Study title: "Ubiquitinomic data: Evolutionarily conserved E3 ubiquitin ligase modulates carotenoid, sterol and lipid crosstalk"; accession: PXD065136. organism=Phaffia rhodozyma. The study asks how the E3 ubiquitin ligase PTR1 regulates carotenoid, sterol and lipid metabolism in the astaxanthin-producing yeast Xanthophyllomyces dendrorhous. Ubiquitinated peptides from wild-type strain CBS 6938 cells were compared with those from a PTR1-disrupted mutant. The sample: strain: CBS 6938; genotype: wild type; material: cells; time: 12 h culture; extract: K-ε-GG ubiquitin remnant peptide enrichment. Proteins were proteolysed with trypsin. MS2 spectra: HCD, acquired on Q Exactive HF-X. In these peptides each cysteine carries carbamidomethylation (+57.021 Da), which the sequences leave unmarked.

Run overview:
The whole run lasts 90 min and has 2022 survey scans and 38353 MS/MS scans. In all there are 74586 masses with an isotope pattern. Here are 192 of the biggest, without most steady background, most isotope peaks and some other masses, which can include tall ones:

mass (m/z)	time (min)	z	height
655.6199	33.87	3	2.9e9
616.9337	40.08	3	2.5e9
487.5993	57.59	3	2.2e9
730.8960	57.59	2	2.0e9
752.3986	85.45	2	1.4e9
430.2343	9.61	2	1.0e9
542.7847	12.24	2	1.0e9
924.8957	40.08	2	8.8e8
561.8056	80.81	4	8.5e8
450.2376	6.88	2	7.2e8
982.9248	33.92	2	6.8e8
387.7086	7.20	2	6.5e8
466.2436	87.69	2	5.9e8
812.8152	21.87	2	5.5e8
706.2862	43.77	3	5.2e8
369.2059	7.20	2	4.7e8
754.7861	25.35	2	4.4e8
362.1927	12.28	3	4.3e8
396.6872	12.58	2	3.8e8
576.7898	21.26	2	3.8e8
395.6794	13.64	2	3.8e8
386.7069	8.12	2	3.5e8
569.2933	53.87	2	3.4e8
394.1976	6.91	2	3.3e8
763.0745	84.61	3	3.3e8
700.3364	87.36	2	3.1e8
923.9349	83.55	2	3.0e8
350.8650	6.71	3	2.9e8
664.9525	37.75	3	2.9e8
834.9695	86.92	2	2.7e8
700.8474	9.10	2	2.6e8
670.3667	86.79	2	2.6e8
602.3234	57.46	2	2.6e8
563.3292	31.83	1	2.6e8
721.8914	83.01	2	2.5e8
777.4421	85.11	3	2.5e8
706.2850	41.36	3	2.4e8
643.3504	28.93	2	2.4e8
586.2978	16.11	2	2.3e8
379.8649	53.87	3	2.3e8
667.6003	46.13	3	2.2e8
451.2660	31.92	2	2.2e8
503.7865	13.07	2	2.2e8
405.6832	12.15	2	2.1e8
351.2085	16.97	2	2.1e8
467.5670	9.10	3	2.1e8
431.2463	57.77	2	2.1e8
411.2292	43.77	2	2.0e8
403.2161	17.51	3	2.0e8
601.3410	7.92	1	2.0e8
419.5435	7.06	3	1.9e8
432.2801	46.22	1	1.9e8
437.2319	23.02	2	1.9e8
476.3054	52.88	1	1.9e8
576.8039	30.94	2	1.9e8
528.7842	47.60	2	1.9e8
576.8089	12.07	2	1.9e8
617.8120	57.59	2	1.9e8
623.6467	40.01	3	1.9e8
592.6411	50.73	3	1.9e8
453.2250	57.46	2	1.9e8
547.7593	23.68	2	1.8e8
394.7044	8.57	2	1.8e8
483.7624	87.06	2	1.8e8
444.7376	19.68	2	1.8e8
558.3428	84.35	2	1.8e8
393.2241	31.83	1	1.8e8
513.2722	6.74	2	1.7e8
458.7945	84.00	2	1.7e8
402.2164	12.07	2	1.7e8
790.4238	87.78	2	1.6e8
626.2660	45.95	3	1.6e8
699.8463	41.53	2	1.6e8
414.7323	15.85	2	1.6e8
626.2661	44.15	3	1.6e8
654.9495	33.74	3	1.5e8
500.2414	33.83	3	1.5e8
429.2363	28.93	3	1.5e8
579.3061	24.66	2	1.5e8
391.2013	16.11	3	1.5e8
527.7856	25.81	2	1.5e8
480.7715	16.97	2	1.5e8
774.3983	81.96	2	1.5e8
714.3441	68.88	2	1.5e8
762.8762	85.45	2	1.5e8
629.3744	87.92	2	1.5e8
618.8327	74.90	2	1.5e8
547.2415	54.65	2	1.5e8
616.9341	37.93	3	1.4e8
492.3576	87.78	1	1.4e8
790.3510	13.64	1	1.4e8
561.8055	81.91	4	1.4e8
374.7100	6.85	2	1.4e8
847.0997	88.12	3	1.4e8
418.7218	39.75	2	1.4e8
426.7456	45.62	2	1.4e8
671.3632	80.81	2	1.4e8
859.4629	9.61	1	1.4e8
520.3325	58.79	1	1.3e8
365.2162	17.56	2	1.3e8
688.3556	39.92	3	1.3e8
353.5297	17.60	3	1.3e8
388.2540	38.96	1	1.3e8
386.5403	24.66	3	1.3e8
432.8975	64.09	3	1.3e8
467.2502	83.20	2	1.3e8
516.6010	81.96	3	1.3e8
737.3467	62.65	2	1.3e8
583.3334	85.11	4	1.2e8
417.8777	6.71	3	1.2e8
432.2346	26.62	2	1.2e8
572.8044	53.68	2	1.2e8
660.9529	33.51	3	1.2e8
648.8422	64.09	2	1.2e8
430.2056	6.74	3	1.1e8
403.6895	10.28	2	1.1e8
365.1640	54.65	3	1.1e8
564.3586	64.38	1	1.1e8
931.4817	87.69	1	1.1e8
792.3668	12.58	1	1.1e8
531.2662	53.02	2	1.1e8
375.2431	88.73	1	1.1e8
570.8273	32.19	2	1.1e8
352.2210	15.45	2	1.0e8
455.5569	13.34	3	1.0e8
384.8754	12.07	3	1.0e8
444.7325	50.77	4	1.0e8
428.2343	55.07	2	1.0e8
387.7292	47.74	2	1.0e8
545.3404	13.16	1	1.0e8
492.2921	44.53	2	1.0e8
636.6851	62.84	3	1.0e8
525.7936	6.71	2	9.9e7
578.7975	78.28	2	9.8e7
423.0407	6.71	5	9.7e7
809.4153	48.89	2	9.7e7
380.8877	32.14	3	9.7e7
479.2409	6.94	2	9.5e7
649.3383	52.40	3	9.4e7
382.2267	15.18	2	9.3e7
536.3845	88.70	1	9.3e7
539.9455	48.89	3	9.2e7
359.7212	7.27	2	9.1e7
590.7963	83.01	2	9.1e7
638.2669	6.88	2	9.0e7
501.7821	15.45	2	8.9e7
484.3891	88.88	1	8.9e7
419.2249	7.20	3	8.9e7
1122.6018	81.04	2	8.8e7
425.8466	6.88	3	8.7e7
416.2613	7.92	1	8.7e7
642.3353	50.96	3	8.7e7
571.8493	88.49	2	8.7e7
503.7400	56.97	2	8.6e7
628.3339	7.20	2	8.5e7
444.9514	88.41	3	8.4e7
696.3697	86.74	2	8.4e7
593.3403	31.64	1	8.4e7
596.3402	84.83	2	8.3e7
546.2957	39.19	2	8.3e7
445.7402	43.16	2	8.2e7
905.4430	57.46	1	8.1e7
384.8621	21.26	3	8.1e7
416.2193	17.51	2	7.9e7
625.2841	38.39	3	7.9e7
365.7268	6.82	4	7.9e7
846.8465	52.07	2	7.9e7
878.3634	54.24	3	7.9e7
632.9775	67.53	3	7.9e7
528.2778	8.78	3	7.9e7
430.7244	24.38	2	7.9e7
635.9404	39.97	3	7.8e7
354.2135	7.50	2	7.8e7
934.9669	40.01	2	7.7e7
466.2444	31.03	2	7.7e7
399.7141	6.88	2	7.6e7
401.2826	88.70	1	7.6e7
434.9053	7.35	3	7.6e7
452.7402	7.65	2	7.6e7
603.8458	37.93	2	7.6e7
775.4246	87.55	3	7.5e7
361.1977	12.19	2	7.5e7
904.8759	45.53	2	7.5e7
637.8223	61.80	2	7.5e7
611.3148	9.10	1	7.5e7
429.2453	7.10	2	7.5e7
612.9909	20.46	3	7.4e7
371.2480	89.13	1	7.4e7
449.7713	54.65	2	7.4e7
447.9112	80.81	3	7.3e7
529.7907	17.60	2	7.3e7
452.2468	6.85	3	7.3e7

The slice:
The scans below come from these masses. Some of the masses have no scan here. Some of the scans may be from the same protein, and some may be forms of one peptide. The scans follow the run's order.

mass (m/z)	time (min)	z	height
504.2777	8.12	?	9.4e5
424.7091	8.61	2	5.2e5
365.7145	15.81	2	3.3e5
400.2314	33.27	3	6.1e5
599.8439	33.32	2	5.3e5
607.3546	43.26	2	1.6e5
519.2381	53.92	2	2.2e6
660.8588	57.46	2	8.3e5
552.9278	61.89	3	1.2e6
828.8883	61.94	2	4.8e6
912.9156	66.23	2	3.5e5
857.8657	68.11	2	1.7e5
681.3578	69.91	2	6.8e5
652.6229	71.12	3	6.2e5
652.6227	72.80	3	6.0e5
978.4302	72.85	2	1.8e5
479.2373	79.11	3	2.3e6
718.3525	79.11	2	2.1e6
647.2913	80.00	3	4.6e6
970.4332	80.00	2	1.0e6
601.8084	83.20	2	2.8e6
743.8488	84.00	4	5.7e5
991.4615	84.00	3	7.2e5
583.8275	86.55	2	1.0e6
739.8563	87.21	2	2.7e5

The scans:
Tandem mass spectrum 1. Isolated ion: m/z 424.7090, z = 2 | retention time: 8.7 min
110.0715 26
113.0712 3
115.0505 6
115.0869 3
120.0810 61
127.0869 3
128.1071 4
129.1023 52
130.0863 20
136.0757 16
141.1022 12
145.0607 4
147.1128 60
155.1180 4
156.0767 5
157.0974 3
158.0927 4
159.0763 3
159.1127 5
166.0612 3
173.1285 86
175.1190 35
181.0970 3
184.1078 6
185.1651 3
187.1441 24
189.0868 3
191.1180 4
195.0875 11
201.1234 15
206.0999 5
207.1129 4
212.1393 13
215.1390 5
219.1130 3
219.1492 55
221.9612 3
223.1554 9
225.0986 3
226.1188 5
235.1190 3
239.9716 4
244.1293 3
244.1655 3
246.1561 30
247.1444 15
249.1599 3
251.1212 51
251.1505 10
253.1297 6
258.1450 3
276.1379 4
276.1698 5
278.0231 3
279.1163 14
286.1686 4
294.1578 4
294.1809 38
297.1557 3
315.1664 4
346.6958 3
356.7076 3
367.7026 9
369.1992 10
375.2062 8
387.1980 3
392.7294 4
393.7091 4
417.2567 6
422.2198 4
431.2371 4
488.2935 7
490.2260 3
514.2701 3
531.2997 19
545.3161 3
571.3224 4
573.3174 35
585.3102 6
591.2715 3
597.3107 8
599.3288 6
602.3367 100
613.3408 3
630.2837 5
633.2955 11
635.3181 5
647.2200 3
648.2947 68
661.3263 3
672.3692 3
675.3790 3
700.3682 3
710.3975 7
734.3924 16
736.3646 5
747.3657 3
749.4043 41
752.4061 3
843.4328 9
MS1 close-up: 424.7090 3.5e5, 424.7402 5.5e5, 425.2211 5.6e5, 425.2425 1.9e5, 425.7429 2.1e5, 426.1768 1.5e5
Candidates, best first: {"TVGTEDAR": "firm, 99%"}
From: U3 small nucleolar RNA-associated protein 25 (A0A0F7SEM3, Phaffia rhodozyma)
Peak labels: 158.0927 = y1-NH3; 173.1285 = a2; 175.1190 = y1; 201.1234 = b2; 246.1561 = y2; 258.1450 = b3; 490.2260 = y4; 591.2715 = y5; 630.2837 = y6-H2O; 648.2947 = y6; 747.3657 = y7

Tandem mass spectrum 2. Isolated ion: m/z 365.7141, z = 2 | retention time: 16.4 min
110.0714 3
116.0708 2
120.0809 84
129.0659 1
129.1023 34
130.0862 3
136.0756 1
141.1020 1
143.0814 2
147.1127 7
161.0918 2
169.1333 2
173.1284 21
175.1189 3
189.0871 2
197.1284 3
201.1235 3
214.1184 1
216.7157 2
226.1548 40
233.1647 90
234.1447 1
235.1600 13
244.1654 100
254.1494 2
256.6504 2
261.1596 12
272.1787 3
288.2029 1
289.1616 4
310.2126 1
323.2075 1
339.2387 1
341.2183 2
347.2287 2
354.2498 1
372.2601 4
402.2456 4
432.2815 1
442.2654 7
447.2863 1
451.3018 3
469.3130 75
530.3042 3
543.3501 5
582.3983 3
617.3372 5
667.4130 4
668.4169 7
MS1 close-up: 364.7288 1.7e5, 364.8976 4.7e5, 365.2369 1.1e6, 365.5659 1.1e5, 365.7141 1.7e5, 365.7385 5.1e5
Candidates, best first: {"LSQLGGR": "good, 90%"}
From: Arsenical pump-driving atpase (A0A0F7SLX5, Phaffia rhodozyma)
Peak labels: 173.1284 = a2; 175.1189 = y1; 201.1235 = b2; 289.1616 = y3; 402.2456 = y4; 442.2654 = b4; 530.3042 = y5; 617.3372 = y6

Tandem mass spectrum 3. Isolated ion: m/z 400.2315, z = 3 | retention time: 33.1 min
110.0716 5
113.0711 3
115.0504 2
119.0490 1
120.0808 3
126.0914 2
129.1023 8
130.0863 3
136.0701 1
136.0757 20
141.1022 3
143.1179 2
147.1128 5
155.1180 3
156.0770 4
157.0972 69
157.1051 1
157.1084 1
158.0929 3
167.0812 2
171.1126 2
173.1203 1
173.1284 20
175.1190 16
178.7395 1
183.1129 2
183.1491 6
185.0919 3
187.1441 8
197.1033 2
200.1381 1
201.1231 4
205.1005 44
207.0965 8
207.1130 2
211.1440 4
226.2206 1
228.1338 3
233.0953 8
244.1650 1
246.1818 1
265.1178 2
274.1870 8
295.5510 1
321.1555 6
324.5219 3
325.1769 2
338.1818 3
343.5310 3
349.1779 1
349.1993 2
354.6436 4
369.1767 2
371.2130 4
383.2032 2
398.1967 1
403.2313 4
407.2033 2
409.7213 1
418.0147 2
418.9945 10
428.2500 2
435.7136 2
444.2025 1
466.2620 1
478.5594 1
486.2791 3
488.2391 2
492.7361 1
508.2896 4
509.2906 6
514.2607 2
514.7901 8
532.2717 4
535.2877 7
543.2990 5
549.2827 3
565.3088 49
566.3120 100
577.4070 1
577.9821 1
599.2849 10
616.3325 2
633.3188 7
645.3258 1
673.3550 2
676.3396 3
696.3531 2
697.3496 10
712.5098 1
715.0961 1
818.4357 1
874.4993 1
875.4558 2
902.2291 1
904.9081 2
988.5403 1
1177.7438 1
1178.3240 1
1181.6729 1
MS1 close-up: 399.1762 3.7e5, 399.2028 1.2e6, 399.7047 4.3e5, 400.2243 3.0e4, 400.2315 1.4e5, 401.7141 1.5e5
Candidates, best first: {"LPLK(+114.04)TEEVR": "good, 90%"}
From: Arsenical pump-driving atpase (A0A0F7SLX5, Phaffia rhodozyma)
Peak labels: 157.1084 = y1-H2O; 158.0929 = y1-NH3; 175.1190 = y1; 183.1491 = a2; 211.1440 = b2; 274.1870 = y2; 403.2313 = y3; 514.2607 = y4-H2O; 532.2717 = y4; 543.2990 = y8(2+); 633.3188 = y5; 875.4558 = y6; 988.5403 = y7

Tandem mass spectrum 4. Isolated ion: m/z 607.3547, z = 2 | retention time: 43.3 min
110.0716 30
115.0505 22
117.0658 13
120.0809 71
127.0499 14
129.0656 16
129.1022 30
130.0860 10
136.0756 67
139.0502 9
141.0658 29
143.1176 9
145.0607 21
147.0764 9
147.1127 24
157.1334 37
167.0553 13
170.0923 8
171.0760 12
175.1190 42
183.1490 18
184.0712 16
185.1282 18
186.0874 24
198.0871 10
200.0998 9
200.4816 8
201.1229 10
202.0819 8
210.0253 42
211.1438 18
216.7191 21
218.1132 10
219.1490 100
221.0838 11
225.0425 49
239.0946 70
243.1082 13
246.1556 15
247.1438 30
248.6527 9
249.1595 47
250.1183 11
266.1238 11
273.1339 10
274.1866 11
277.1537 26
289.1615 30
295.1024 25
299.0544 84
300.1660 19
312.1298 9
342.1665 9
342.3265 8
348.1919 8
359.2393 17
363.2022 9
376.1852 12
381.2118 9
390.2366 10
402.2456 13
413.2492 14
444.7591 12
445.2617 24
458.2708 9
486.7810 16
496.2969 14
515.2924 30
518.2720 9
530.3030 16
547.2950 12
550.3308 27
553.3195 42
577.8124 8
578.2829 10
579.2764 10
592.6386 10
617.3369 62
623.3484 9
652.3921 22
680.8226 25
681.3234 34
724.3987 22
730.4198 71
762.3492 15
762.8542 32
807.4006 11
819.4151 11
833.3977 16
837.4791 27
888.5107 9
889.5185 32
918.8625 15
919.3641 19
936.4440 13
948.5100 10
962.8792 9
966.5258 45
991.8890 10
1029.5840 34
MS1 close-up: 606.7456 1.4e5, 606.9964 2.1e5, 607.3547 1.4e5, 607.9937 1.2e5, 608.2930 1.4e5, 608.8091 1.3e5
Compared with scan 2, the neutral mass is about 483.28 Da heavier. Shared peaks include scan 2's y1, y3, y4, y5 and y6.
Candidates, best first: {"ALGK(+114.04)LSQLGGR": "firm, 99%"}
From: Arsenical pump-driving atpase (A0A0F7SLX5, Phaffia rhodozyma)
Peak labels: 157.1334 = a2; 175.1190 = y1; 185.1282 = b2; 289.1615 = y3; 300.1660 = y6-H2O(2+); 402.2456 = y4; 486.7810 = y8(2+); 515.2924 = y9(2+); 530.3030 = y5; 617.3369 = y6; 730.4198 = y7; 1029.5840 = y9

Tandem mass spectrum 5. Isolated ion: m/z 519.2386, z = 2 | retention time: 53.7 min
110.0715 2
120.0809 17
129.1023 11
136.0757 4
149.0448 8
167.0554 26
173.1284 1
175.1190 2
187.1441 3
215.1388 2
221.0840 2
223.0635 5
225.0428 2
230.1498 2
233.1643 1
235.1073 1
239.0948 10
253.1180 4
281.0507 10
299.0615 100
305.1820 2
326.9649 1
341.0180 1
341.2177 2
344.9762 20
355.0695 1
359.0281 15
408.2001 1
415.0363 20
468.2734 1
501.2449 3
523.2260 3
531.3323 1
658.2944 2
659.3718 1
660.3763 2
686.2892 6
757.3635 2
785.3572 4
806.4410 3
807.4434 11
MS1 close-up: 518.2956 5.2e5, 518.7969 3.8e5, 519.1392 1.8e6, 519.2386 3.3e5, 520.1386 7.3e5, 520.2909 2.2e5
Candidates, best first: {"HGNVDYVFS": "fair, 75%", "something unlisted": "speculative, 25%"}
From: quinol--cytochrome-c reductase (A0A0F7SM11, Phaffia rhodozyma), if the peptide is right
Peak labels: 110.0715 = H immonium; 120.0809 = F immonium; 136.0757 = Y immonium; 235.1073 = y2-H2O; 253.1180 = y2; 408.2001 = b4; 523.2260 = b5; 658.2944 = a6; 686.2892 = b6; 757.3635 = a7; 785.3572 = b7

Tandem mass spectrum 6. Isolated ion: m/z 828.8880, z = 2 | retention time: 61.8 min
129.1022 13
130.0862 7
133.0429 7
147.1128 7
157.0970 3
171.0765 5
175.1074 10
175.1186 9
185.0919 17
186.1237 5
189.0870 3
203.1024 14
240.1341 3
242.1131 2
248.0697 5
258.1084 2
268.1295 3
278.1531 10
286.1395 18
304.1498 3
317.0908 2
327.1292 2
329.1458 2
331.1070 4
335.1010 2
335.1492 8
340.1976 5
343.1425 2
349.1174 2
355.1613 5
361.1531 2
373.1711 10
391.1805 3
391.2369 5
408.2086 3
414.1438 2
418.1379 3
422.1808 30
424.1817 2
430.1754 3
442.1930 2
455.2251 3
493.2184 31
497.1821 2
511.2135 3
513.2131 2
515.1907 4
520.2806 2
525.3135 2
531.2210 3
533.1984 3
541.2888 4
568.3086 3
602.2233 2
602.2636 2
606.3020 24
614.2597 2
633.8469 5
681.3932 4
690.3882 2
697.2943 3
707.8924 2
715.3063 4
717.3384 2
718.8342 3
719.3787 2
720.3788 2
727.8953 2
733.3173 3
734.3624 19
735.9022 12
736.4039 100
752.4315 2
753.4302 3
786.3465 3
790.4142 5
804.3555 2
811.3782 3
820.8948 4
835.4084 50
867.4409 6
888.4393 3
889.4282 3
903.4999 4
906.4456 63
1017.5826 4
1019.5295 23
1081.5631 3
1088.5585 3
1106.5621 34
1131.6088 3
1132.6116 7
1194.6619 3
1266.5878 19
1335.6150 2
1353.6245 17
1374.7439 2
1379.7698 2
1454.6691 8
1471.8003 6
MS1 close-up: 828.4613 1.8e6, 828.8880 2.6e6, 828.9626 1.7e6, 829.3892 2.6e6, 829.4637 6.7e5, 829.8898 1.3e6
Candidates, best first: {"TTTSCSLATQLASCR": "firm, 99%"}
From: Arsenical pump-driving atpase (A0A0F7SLX5, Phaffia rhodozyma)
Peak labels: 133.0429 = C(cam) immonium; 171.0765 = internal TS-H2O; 175.1074 = a2; 175.1186 = y1; 185.0919 = b2-H2O; 189.0870 = internal TS; 203.1024 = b2; 248.0697 = internal SC; 286.1395 = b3-H2O; 304.1498 = b3; 317.0908 = internal SCS-H2O; 331.1070 = internal TSC-H2O; 335.1010 = internal SCS; 335.1492 = y2; 343.1425 = internal CSL-H2O; 349.1174 = internal TSC; 361.1531 = internal CSL; 373.1711 = b4-H2O; 391.1805 = b4; 422.1808 = y3; 493.2184 = y4; 533.1984 = b5-H2O; 606.3020 = y5; 717.3384 = y6-NH3; 718.8342 = y13-H2O(2+); 733.3173 = b7-H2O; 734.3624 = y6; 804.3555 = b8-H2O; 835.4084 = y7; 888.4393 = y8-H2O; 906.4456 = y8; 1019.5295 = y9; 1088.5585 = y10-H2O; 1106.5621 = y10; 1266.5878 = y11; 1335.6150 = y12-H2O; 1353.6245 = y12; 1454.6691 = y13

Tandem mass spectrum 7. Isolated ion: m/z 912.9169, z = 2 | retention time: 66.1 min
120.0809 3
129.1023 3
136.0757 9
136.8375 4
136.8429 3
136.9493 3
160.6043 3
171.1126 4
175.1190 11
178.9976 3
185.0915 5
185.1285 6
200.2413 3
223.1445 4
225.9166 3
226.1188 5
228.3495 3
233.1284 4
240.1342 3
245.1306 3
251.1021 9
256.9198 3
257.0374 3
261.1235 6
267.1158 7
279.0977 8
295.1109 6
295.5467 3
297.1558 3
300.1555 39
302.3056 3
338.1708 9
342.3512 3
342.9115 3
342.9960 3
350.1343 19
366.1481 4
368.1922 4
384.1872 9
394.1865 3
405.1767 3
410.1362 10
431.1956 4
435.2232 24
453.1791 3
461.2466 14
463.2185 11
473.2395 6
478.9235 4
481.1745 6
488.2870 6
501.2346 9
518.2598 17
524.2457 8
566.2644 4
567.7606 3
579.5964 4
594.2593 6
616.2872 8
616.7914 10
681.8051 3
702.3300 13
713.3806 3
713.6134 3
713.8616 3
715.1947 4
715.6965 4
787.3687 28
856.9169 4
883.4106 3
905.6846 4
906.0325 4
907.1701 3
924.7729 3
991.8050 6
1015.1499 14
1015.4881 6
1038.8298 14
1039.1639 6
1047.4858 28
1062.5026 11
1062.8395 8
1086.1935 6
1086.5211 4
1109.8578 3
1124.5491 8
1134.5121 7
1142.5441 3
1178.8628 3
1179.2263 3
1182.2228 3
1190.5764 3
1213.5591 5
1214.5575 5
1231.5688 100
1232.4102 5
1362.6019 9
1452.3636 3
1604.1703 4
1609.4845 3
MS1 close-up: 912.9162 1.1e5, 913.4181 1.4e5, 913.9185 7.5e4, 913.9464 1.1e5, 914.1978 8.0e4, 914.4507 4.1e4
Candidates, best first: {"LADYMPSPYPNDQASR": "firm, 99%"}
From: quinol--cytochrome-c reductase (A0A0F7SM11, Phaffia rhodozyma)
Peak labels: 136.0757 = Y immonium; 175.1190 = y1; 185.0915 = internal PS; 185.1285 = b2; 233.1284 = internal PY-CO; 251.1021 = internal DY-CO; 261.1235 = internal PY; 267.1158 = internal YM-CO; 279.0977 = internal DY; 295.1109 = internal YM; 300.1555 = b3; 350.1343 = internal ADY; 410.1362 = internal DYM; 435.2232 = a4; 461.2466 = y4; 463.2185 = b4; 481.1745 = internal ADYM; 524.2457 = y9(2+); 566.2644 = a5; 567.7606 = y10(2+); 594.2593 = b5; 616.2872 = y11(2+); 616.7914 = y11(2+) iso1; 681.8051 = y12(2+); 787.3687 = y7; 1047.4858 = y9; 1134.5121 = y10; 1213.5591 = y11-H2O; 1214.5575 = y11-H2O iso1; 1231.5688 = y11; 1362.6019 = y12

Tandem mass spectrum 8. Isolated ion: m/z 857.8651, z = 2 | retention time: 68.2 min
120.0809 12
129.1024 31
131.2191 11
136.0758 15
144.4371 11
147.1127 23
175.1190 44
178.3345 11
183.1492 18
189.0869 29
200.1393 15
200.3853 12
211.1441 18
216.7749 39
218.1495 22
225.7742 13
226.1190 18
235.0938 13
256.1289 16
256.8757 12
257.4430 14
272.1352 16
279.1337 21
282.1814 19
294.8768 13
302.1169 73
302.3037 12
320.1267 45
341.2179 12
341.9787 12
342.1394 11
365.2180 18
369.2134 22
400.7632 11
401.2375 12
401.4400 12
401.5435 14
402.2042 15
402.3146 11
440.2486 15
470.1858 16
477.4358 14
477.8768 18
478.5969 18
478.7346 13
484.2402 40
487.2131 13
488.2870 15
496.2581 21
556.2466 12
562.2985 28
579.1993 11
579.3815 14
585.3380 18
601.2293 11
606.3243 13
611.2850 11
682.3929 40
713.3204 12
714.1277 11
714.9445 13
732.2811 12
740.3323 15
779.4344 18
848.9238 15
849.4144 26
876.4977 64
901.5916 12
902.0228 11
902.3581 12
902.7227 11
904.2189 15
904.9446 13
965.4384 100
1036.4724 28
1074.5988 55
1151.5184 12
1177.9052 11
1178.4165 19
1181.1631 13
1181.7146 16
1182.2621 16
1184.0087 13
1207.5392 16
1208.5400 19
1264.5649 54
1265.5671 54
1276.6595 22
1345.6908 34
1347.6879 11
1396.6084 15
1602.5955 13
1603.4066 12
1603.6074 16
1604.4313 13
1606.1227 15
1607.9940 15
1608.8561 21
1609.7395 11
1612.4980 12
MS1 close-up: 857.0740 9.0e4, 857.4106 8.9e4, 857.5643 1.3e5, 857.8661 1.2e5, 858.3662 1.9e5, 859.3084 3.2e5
Candidates, best first: {"TSMMGGNAPQEDMFAK": "firm, 99%"}
From: Arsenical pump-driving atpase (A0A0F7SLX5, Phaffia rhodozyma)
Peak labels: 120.0809 = F immonium; 129.1024 = y1-H2O; 147.1127 = y1; 189.0869 = b2; 200.1393 = y2-H2O; 218.1495 = y2; 302.1169 = b3-H2O; 320.1267 = b3; 365.2180 = y3; 470.1858 = internal PQED; 496.2581 = y4; 601.2293 = internal PQEDM; 611.2850 = y5; 732.2811 = b8-H2O; 740.3323 = y6; 965.4384 = y8; 1036.4724 = y9; 1207.5392 = y11; 1208.5400 = y11 iso1; 1264.5649 = y12; 1265.5671 = y12 iso1

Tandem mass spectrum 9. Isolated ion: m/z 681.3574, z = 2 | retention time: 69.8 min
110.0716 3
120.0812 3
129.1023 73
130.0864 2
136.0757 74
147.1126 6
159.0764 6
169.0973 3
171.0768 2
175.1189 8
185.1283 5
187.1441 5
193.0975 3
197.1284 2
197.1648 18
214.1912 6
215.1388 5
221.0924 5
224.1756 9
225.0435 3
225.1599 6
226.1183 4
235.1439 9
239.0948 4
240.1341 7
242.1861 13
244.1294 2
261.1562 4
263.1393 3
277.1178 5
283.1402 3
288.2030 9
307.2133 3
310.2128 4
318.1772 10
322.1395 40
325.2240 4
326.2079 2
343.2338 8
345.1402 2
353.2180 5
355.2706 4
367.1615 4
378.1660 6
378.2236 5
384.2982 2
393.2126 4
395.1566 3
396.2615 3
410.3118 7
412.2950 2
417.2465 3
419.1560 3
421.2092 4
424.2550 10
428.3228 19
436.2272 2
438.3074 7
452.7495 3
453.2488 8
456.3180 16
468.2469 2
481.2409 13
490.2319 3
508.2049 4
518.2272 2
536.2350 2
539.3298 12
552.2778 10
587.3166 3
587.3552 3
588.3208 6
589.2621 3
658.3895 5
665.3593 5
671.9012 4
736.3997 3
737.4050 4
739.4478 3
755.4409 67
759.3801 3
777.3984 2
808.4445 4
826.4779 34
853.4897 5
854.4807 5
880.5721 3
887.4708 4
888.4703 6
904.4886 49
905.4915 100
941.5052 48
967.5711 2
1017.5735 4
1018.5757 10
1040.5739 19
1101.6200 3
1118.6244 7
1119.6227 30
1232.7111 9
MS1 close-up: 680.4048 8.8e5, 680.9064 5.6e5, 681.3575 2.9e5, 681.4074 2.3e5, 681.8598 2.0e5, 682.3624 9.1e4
Candidates, best first: {"TGYVDAPAGIEIR": "firm, 99%"}
From: quinol--cytochrome-c reductase (A0A0F7SM11, Phaffia rhodozyma)
Peak labels: 136.0757 = Y immonium; 159.0764 = b2; 175.1189 = y1; 226.1183 = internal PAG; 240.1341 = internal APA; 288.2030 = y2; 322.1395 = b3; 378.1660 = internal YVD; 378.2236 = y7(2+); 393.2126 = a4; 417.2465 = y3; 421.2092 = b4; 468.2469 = internal PAGIE; 518.2272 = b5-H2O; 536.2350 = b5; 587.3552 = y5; 589.2621 = b6-H2O; 658.3895 = y6; 755.4409 = y7; 826.4779 = y8; 941.5052 = y9; 1040.5739 = y10

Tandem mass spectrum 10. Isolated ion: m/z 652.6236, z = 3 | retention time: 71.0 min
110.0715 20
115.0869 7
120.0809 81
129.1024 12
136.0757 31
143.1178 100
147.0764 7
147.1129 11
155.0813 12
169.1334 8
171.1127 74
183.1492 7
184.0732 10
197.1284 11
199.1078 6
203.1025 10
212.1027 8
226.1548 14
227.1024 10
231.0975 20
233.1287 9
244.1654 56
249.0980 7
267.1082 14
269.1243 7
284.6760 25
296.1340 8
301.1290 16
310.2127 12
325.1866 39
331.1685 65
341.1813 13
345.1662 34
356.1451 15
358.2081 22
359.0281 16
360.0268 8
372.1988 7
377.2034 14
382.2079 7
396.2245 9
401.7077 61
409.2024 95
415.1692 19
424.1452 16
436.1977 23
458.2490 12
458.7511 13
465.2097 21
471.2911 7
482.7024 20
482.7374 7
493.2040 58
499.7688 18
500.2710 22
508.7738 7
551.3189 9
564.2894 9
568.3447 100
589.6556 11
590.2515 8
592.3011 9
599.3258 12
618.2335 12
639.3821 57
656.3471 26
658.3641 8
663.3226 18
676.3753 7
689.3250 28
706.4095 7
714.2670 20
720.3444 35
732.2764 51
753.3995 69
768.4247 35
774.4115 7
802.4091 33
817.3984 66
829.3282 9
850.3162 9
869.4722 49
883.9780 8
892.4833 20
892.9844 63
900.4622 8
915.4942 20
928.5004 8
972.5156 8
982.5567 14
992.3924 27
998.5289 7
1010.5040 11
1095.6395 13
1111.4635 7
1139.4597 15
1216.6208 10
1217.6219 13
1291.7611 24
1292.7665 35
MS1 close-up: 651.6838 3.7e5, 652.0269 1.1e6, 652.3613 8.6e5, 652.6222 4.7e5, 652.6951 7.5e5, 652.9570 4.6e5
Candidates, best first: {"EGMHYNPYFPGGGIGM(+15.99)GR": "good, 90%"}
From: quinol--cytochrome-c reductase (A0A0F7SM11, Phaffia rhodozyma)
Peak labels: 110.0715 = H immonium; 120.0809 = F immonium; 136.0757 = Y immonium; 212.1027 = internal PGG; 269.1243 = internal PGGG; 372.1988 = y4-CH4SO; 377.2034 = y9-CH4SO(2+); 382.2079 = internal PGGGI; 409.2024 = y9(2+); 415.1692 = b7(2+); 436.1977 = y4; 465.2097 = internal YFPG; 482.7374 = y10(2+); 599.3258 = y7-CH4SO; 618.2335 = b5; 656.3471 = y8-CH4SO; 663.3226 = y7; 714.2670 = b6-H2O; 720.3444 = y8; 732.2764 = b6; 753.3995 = y9-CH4SO; 817.3984 = y9; 829.3282 = b7; 900.4622 = y10-CH4SO; 992.3924 = b8; 1111.4635 = a9; 1139.4597 = b9
Likely also present: VAPEEHPVLLTEAPLNPK/3 at m/z 652.03, with 147.1129 = y1; 171.1127 = b2; 244.1654 = y2; 358.2081 = y3; 471.2911 = y4; 568.3447 = y5; 639.3821 = y6; 768.4247 = y7; 869.4722 = y8; 972.5156 = b9; 982.5567 = y9; 1095.6395 = y10; 1291.7611 = y12

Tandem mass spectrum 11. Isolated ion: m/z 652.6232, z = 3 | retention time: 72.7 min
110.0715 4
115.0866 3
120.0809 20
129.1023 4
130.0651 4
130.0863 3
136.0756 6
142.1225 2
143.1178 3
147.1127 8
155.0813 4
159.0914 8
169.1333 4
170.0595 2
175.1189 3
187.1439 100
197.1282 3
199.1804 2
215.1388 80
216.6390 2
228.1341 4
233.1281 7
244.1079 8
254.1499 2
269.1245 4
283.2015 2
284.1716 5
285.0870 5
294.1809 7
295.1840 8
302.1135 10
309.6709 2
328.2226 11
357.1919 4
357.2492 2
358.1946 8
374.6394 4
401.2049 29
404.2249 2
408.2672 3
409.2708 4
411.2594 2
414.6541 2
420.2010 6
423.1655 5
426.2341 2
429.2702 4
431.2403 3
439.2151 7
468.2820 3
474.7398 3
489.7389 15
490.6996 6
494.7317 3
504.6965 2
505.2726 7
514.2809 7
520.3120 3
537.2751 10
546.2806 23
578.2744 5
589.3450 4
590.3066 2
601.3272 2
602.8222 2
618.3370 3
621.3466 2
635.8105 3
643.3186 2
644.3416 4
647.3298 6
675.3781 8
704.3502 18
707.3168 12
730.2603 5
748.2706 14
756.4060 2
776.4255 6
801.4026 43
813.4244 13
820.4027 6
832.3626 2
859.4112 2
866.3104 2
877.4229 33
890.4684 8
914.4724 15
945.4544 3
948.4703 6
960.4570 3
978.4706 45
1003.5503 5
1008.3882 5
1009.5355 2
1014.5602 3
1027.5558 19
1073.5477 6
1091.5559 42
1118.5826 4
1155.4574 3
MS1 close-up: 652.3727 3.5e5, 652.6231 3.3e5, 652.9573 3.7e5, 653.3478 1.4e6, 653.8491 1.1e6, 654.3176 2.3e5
Candidates, best first: {"EGM(+15.99)HYNPYFPGGGIGMGR": "firm, 99%"}
From: quinol--cytochrome-c reductase (A0A0F7SM11, Phaffia rhodozyma)
Peak labels: 110.0715 = H immonium; 120.0809 = F immonium; 136.0756 = Y immonium; 175.1189 = y1; 228.1341 = internal GGI; 269.1245 = internal PGGG; 374.6394 = b6(2+); 401.2049 = y9(2+); 414.6541 = b7-NH3(2+); 420.2010 = y4; 423.1655 = b7(2+); 474.7398 = y10(2+); 504.6965 = b8(2+); 590.3066 = y6; 647.3298 = y7; 704.3502 = y8; 730.2603 = b6-H2O; 748.2706 = b6; 801.4026 = y9; 948.4703 = y10; 1008.3882 = b8; 1155.4574 = b9

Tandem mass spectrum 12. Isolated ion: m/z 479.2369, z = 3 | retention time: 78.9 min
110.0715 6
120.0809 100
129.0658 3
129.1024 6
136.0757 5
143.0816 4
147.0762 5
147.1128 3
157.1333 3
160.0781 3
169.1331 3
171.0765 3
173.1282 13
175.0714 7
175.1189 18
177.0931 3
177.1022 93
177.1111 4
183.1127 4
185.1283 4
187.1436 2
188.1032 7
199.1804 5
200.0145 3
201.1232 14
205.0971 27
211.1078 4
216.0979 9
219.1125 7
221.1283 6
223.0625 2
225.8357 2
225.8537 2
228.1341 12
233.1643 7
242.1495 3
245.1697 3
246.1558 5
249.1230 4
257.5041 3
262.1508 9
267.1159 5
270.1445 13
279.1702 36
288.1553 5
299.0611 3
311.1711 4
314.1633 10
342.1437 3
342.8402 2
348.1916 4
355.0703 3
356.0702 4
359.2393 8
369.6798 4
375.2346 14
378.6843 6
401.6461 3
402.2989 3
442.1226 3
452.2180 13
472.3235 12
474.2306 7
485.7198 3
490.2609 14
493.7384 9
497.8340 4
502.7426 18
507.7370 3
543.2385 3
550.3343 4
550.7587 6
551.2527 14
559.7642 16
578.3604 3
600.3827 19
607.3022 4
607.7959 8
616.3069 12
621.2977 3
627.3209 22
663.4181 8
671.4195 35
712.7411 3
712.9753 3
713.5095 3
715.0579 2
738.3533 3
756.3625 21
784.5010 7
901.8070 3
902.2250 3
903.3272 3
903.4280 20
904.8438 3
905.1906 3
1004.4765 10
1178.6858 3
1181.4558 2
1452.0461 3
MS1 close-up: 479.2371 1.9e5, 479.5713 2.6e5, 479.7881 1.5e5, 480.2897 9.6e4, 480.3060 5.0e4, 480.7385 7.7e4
Candidates, best first: {"GFLNTFEHDSIR": "firm, 99%"}
From: quinol--cytochrome-c reductase (A0A0F7SM11, Phaffia rhodozyma)
Peak labels: 110.0715 = H immonium; 120.0809 = F immonium; 173.1282 = internal SI-CO; 175.1189 = y1; 177.1022 = a2; 183.1127 = internal SI-H2O; 188.1032 = internal NT-CO; 201.1232 = internal SI; 205.0971 = b2; 216.0979 = internal NT; 221.1283 = internal TF-CO; 228.1341 = internal LN; 249.1230 = internal TF; 314.1633 = y5(2+); 369.6798 = y6-H2O(2+); 375.2346 = y3; 378.6843 = y6(2+); 452.2180 = y7(2+); 490.2609 = y4; 493.7384 = y8-H2O(2+); 502.7426 = y8(2+); 550.7587 = y9-H2O(2+); 551.2527 = y9-NH3(2+); 559.7642 = y9(2+); 607.3022 = y10-H2O(2+); 607.7959 = y10-NH3(2+); 616.3069 = y10(2+); 627.3209 = y5; 738.3533 = y6-H2O; 756.3625 = y6; 903.4280 = y7; 1004.4765 = y8

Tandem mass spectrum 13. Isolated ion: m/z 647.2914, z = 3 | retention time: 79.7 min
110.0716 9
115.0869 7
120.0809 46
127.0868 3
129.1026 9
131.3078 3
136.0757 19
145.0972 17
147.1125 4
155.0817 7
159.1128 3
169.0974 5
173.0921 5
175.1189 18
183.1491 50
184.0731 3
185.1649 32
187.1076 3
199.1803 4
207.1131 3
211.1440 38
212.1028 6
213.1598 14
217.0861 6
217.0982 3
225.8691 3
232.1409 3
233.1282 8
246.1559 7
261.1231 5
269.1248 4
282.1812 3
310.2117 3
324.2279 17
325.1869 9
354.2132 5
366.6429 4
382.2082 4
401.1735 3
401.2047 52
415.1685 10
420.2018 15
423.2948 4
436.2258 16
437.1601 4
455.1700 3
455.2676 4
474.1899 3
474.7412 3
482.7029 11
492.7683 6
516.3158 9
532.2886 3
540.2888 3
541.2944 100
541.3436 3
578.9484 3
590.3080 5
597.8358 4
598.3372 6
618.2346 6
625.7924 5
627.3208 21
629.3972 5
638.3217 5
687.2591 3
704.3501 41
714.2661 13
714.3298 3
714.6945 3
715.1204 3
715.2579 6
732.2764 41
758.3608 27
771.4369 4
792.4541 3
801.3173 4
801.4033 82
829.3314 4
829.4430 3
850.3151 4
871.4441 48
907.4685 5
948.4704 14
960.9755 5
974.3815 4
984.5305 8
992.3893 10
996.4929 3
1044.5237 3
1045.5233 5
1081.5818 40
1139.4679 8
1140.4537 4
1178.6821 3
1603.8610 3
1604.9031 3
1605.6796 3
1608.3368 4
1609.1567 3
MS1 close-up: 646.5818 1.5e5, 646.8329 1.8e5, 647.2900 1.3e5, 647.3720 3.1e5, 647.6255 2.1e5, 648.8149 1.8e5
Relative to scan 11, the neutral mass is about 16.00 Da lighter. Shared peaks include scan 11's y1, y4, y6, y8, y9, y9(2+), y10 and y10(2+). Moved by the same mass, divided by the ion's charge: scan 11's b6 to 732.2764, b6(2+) to 366.6429, b7(2+) to 415.1685, b8 to 992.3893, b9 to 1139.4679.
Candidates, best first: {"EGMHYNPYFPGGGIGMGR": "firm, 99%"}
From: quinol--cytochrome-c reductase (A0A0F7SM11, Phaffia rhodozyma)
Peak labels: 110.0716 = H immonium; 120.0809 = F immonium; 136.0757 = Y immonium; 175.1189 = y1; 212.1028 = internal PGG; 232.1409 = y2; 269.1248 = internal PGGG; 366.6429 = b6(2+); 382.2082 = internal PGGGI; 401.2047 = y9(2+); 415.1685 = b7(2+); 420.2018 = y4; 437.1601 = b4-H2O; 455.1700 = b4; 474.7412 = y10(2+); 590.3080 = y6; 618.2346 = b5; 704.3501 = y8; 714.2661 = b6-H2O; 732.2764 = b6; 801.4033 = y9; 829.3314 = b7; 948.4704 = y10; 974.3815 = b8-H2O; 992.3893 = b8; 1139.4679 = b9

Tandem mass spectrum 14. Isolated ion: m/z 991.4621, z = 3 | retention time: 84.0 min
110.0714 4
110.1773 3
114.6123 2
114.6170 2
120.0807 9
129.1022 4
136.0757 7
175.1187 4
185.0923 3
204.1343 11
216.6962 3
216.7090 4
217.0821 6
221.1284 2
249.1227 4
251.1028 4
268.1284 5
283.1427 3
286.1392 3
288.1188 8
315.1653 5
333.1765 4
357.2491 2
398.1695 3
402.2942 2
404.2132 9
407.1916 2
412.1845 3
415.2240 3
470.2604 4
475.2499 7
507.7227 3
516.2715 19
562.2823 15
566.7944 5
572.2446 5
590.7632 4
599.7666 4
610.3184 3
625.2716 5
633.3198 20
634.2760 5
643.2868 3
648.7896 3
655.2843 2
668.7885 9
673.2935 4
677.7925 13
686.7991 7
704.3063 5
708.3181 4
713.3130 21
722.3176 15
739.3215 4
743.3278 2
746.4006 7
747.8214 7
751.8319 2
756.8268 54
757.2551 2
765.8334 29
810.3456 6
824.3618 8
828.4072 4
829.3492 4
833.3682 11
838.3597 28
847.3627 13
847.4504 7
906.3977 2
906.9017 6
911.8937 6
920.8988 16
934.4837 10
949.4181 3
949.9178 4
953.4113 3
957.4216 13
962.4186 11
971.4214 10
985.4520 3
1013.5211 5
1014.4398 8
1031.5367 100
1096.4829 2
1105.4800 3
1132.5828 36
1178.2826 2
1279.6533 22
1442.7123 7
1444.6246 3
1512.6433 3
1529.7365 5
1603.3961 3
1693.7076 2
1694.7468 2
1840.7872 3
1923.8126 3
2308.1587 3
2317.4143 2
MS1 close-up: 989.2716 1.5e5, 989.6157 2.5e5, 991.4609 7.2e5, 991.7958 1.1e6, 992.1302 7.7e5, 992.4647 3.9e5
Candidates, best first: {"TDAFHTHFGPSSSASYFTPSTIASAAEGK": "firm, 99%"}
From: U3 small nucleolar RNA-associated protein 25 (A0A0F7SEM3, Phaffia rhodozyma)
Peak labels: 110.0714 = H immonium; 120.0807 = F immonium; 129.1022 = y1-H2O; 136.0757 = Y immonium; 185.0923 = internal PS; 204.1343 = y2; 217.0821 = b2; 221.1284 = internal FT-CO; 249.1227 = internal FT; 251.1028 = internal SY; 268.1284 = internal TPS-H2O; 286.1392 = internal TPS; 288.1188 = b3; 315.1653 = y3-H2O; 333.1765 = y3; 398.1695 = internal SYF; 404.2132 = y4; 412.1845 = internal YFT; 415.2240 = y9-H2O(2+); 470.2604 = internal PSTIA; 475.2499 = y5; 507.7227 = b9(2+); 516.2715 = y11(2+); 562.2823 = y6; 566.7944 = y12(2+); 572.2446 = b5; 590.7632 = b11-H2O(2+); 599.7666 = b11(2+); 633.3198 = y7; 634.2760 = b12-H2O(2+); 643.2868 = b12(2+); 655.2843 = b6-H2O; 673.2935 = b6; 677.7925 = b13-H2O(2+); 686.7991 = b13(2+); 713.3130 = b14-H2O(2+); 722.3176 = b14(2+); 746.4006 = y8; 756.8268 = b15-H2O(2+); 765.8334 = b15(2+); 810.3456 = b7; 838.3597 = b16-H2O(2+); 847.3627 = b16(2+); 847.4504 = y9; 911.8937 = b17-H2O(2+); 920.8988 = b17(2+); 934.4837 = y10; 957.4216 = b8; 962.4186 = b18-H2O(2+); 971.4214 = b18(2+); 985.4520 = precursor-H2O(3+); 1013.5211 = y11-H2O; 1014.4398 = b9; 1031.5367 = y11; 1132.5828 = y12; 1279.6533 = y13; 1442.7123 = y14; 1512.6433 = b15-H2O; 1529.7365 = y15; 1693.7076 = b16; 1840.7872 = b17; 1923.8126 = b18-H2O

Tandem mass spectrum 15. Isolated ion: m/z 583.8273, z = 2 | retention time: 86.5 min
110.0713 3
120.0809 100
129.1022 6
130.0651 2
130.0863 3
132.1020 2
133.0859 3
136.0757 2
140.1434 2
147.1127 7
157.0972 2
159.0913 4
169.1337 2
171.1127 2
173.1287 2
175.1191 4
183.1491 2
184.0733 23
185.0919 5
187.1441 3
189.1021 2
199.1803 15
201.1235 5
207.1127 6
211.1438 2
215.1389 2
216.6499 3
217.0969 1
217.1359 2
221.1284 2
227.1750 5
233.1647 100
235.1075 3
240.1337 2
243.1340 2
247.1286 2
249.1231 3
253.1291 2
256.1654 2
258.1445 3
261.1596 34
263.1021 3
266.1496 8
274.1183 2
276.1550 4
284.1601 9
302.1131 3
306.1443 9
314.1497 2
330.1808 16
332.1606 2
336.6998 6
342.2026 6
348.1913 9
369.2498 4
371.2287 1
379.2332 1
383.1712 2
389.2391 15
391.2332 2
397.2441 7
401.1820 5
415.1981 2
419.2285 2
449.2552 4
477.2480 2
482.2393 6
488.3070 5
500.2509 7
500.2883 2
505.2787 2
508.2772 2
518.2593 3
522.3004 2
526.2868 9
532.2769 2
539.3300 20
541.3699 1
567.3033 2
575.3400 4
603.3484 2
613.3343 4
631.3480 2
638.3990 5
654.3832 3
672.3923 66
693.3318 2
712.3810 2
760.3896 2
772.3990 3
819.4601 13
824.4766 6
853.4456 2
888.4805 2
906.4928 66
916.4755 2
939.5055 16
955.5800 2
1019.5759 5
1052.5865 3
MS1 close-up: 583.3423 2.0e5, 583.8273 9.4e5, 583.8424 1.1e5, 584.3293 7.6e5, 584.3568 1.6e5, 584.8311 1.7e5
Candidates, best first: {"FLSFPSVLEK": "firm, 99%"}
From: Arsenical pump-driving atpase (A0A0F7SLX5, Phaffia rhodozyma)
Peak labels: 120.0809 = F immonium; 129.1022 = y1-H2O; 130.0863 = y1-NH3; 147.1127 = y1; 157.0972 = internal PS-CO; 173.1287 = internal LS-CO; 185.0919 = internal PS; 201.1235 = internal LS; 207.1127 = internal SF-CO; 215.1389 = internal LE-CO; 217.0969 = internal SF-H2O; 233.1647 = a2; 235.1075 = internal SF; 243.1340 = internal LE; 258.1445 = y2-H2O; 261.1596 = b2; 266.1496 = internal PSV-H2O; 276.1550 = y2; 284.1601 = internal PSV; 314.1497 = internal SFP-H2O; 330.1808 = b3-H2O; 332.1606 = internal SFP; 336.6998 = y6(2+); 342.2026 = internal VLE; 348.1913 = b3; 371.2287 = y3-H2O; 389.2391 = y3; 397.2441 = internal PSVL; 477.2480 = b4-H2O; 488.3070 = y4; 526.2868 = internal PSVLE; 575.3400 = y5; 654.3832 = y6-H2O; 672.3923 = y6; 819.4601 = y7; 888.4805 = y8-H2O; 906.4928 = y8; 1019.5759 = y9

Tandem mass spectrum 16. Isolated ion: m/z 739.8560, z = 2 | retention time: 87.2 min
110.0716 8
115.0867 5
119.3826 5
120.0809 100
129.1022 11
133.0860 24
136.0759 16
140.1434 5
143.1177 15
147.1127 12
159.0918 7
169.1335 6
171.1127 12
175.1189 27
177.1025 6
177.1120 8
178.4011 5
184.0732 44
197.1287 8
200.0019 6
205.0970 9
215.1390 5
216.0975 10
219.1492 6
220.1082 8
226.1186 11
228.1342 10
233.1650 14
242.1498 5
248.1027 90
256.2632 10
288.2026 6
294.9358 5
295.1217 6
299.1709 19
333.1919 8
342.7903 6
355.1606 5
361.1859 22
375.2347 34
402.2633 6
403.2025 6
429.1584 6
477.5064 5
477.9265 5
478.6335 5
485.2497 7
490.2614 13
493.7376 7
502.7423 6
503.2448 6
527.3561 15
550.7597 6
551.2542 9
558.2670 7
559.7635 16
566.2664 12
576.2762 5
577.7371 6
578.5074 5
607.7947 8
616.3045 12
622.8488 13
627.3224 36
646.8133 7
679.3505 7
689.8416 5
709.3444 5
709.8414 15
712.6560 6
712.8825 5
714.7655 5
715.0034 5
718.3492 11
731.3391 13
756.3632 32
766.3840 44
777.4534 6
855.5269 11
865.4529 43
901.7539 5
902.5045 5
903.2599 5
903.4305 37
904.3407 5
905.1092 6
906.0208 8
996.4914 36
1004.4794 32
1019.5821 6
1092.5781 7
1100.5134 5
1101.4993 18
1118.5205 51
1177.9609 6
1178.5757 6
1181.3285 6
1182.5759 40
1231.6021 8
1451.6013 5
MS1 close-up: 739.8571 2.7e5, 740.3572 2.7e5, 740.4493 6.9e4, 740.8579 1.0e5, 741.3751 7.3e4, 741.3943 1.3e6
Relative to scan 12, this peptide measures about 43.01 Da heavier. Shared peaks include that scan's y4, y5, y6, y7, y8, y8(2+), y9(2+) and y10(2+). Shifted by that mass: that scan's b2 to 248.1027.
Candidates, best first: {"(+43.01)-GFLNTFEHDSIR": "good, 85%", "something unlisted": "speculative, 15%"}
From: quinol--cytochrome-c reductase (A0A0F7SM11, Phaffia rhodozyma)
Peak labels: 110.0716 = H immonium; 120.0809 = F immonium; 175.1189 = y1; 216.0975 = internal NT; 220.1082 = a2; 228.1342 = internal LN; 248.1027 = b2; 288.2026 = y2; 333.1919 = a3; 361.1859 = b3; 375.2347 = y3; 490.2614 = y4; 493.7376 = y8-H2O(2+); 502.7423 = y8(2+); 503.2448 = y8(2+) iso1; 550.7597 = y9-H2O(2+); 551.2542 = y9-NH3(2+); 558.2670 = b5-H2O; 559.7635 = y9(2+); 576.2762 = b5; 607.7947 = y10-NH3(2+); 616.3045 = y10(2+); 627.3224 = y5; 689.8416 = y11(2+); 731.3391 = precursor-NH3(2+); 756.3632 = y6; 903.4305 = y7; 1004.4794 = y8; 1100.5134 = y9-H2O; 1101.4993 = y9-NH3; 1118.5205 = y9; 1231.6021 = y10

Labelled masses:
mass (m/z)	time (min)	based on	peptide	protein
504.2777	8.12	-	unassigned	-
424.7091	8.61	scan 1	TVGTEDAR	U3 small nucleolar RNA-associated protein 25 (A0A0F7SEM3)
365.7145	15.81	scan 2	LSQLGGR	Arsenical pump-driving atpase (A0A0F7SLX5)
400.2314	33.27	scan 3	LPLK(+114.04)TEEVR	Arsenical pump-driving atpase (A0A0F7SLX5)
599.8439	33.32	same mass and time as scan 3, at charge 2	LPLK(+114.04)TEEVR	Arsenical pump-driving atpase (A0A0F7SLX5)
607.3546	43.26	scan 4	ALGK(+114.04)LSQLGGR	Arsenical pump-driving atpase (A0A0F7SLX5)
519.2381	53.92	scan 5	HGNVDYVFS (uncertain)	quinol--cytochrome-c reductase (A0A0F7SM11), if the peptide is right
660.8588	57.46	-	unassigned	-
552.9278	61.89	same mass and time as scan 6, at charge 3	TTTSCSLATQLASCR	Arsenical pump-driving atpase (A0A0F7SLX5)
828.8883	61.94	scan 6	TTTSCSLATQLASCR	Arsenical pump-driving atpase (A0A0F7SLX5)
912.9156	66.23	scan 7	LADYMPSPYPNDQASR	quinol--cytochrome-c reductase (A0A0F7SM11)
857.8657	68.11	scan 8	TSMMGGNAPQEDMFAK	Arsenical pump-driving atpase (A0A0F7SLX5)
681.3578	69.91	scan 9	TGYVDAPAGIEIR	quinol--cytochrome-c reductase (A0A0F7SM11)
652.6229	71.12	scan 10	EGMHYNPYFPGGGIGM(+15.99)GR	quinol--cytochrome-c reductase (A0A0F7SM11)
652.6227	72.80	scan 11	EGM(+15.99)HYNPYFPGGGIGMGR	quinol--cytochrome-c reductase (A0A0F7SM11)
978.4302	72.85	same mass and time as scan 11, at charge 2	EGM(+15.99)HYNPYFPGGGIGMGR	quinol--cytochrome-c reductase (A0A0F7SM11)
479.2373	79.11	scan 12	GFLNTFEHDSIR	quinol--cytochrome-c reductase (A0A0F7SM11)
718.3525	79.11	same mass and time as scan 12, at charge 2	GFLNTFEHDSIR	quinol--cytochrome-c reductase (A0A0F7SM11)
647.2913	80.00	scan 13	EGMHYNPYFPGGGIGMGR	quinol--cytochrome-c reductase (A0A0F7SM11)
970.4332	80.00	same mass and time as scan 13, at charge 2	EGMHYNPYFPGGGIGMGR	quinol--cytochrome-c reductase (A0A0F7SM11)
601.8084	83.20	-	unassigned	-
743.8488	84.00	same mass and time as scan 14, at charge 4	TDAFHTHFGPSSSASYFTPSTIASAAEGK	U3 small nucleolar RNA-associated protein 25 (A0A0F7SEM3)
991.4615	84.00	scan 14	TDAFHTHFGPSSSASYFTPSTIASAAEGK	U3 small nucleolar RNA-associated protein 25 (A0A0F7SEM3)
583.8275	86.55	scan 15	FLSFPSVLEK	Arsenical pump-driving atpase (A0A0F7SLX5)
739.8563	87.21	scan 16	(+43.01)-GFLNTFEHDSIR	quinol--cytochrome-c reductase (A0A0F7SM11)

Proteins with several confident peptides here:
- Scans 1 and 14: 2 peptides of U3 small nucleolar RNA-associated protein 25 (A0A0F7SEM3, Phaffia rhodozyma). These scans cover residues 130-158 and 695-702 of its 716 residues.
- Scans 2, 3, 4, 6, 8 and 15: 6 peptides of Arsenical pump-driving atpase (A0A0F7SLX5, Phaffia rhodozyma). These scans cover residues 47-61, 170-190, 199-214 and 312-320 of its 346 residues.
- Scans 7, 9, 10, 11, 12, 13 and 16: 4 peptides of quinol--cytochrome-c reductase (A0A0F7SM11, Phaffia rhodozyma). These scans cover residues 90-101, 161-176 and 206-236 of its 318 residues. Scan 5 may belong here too.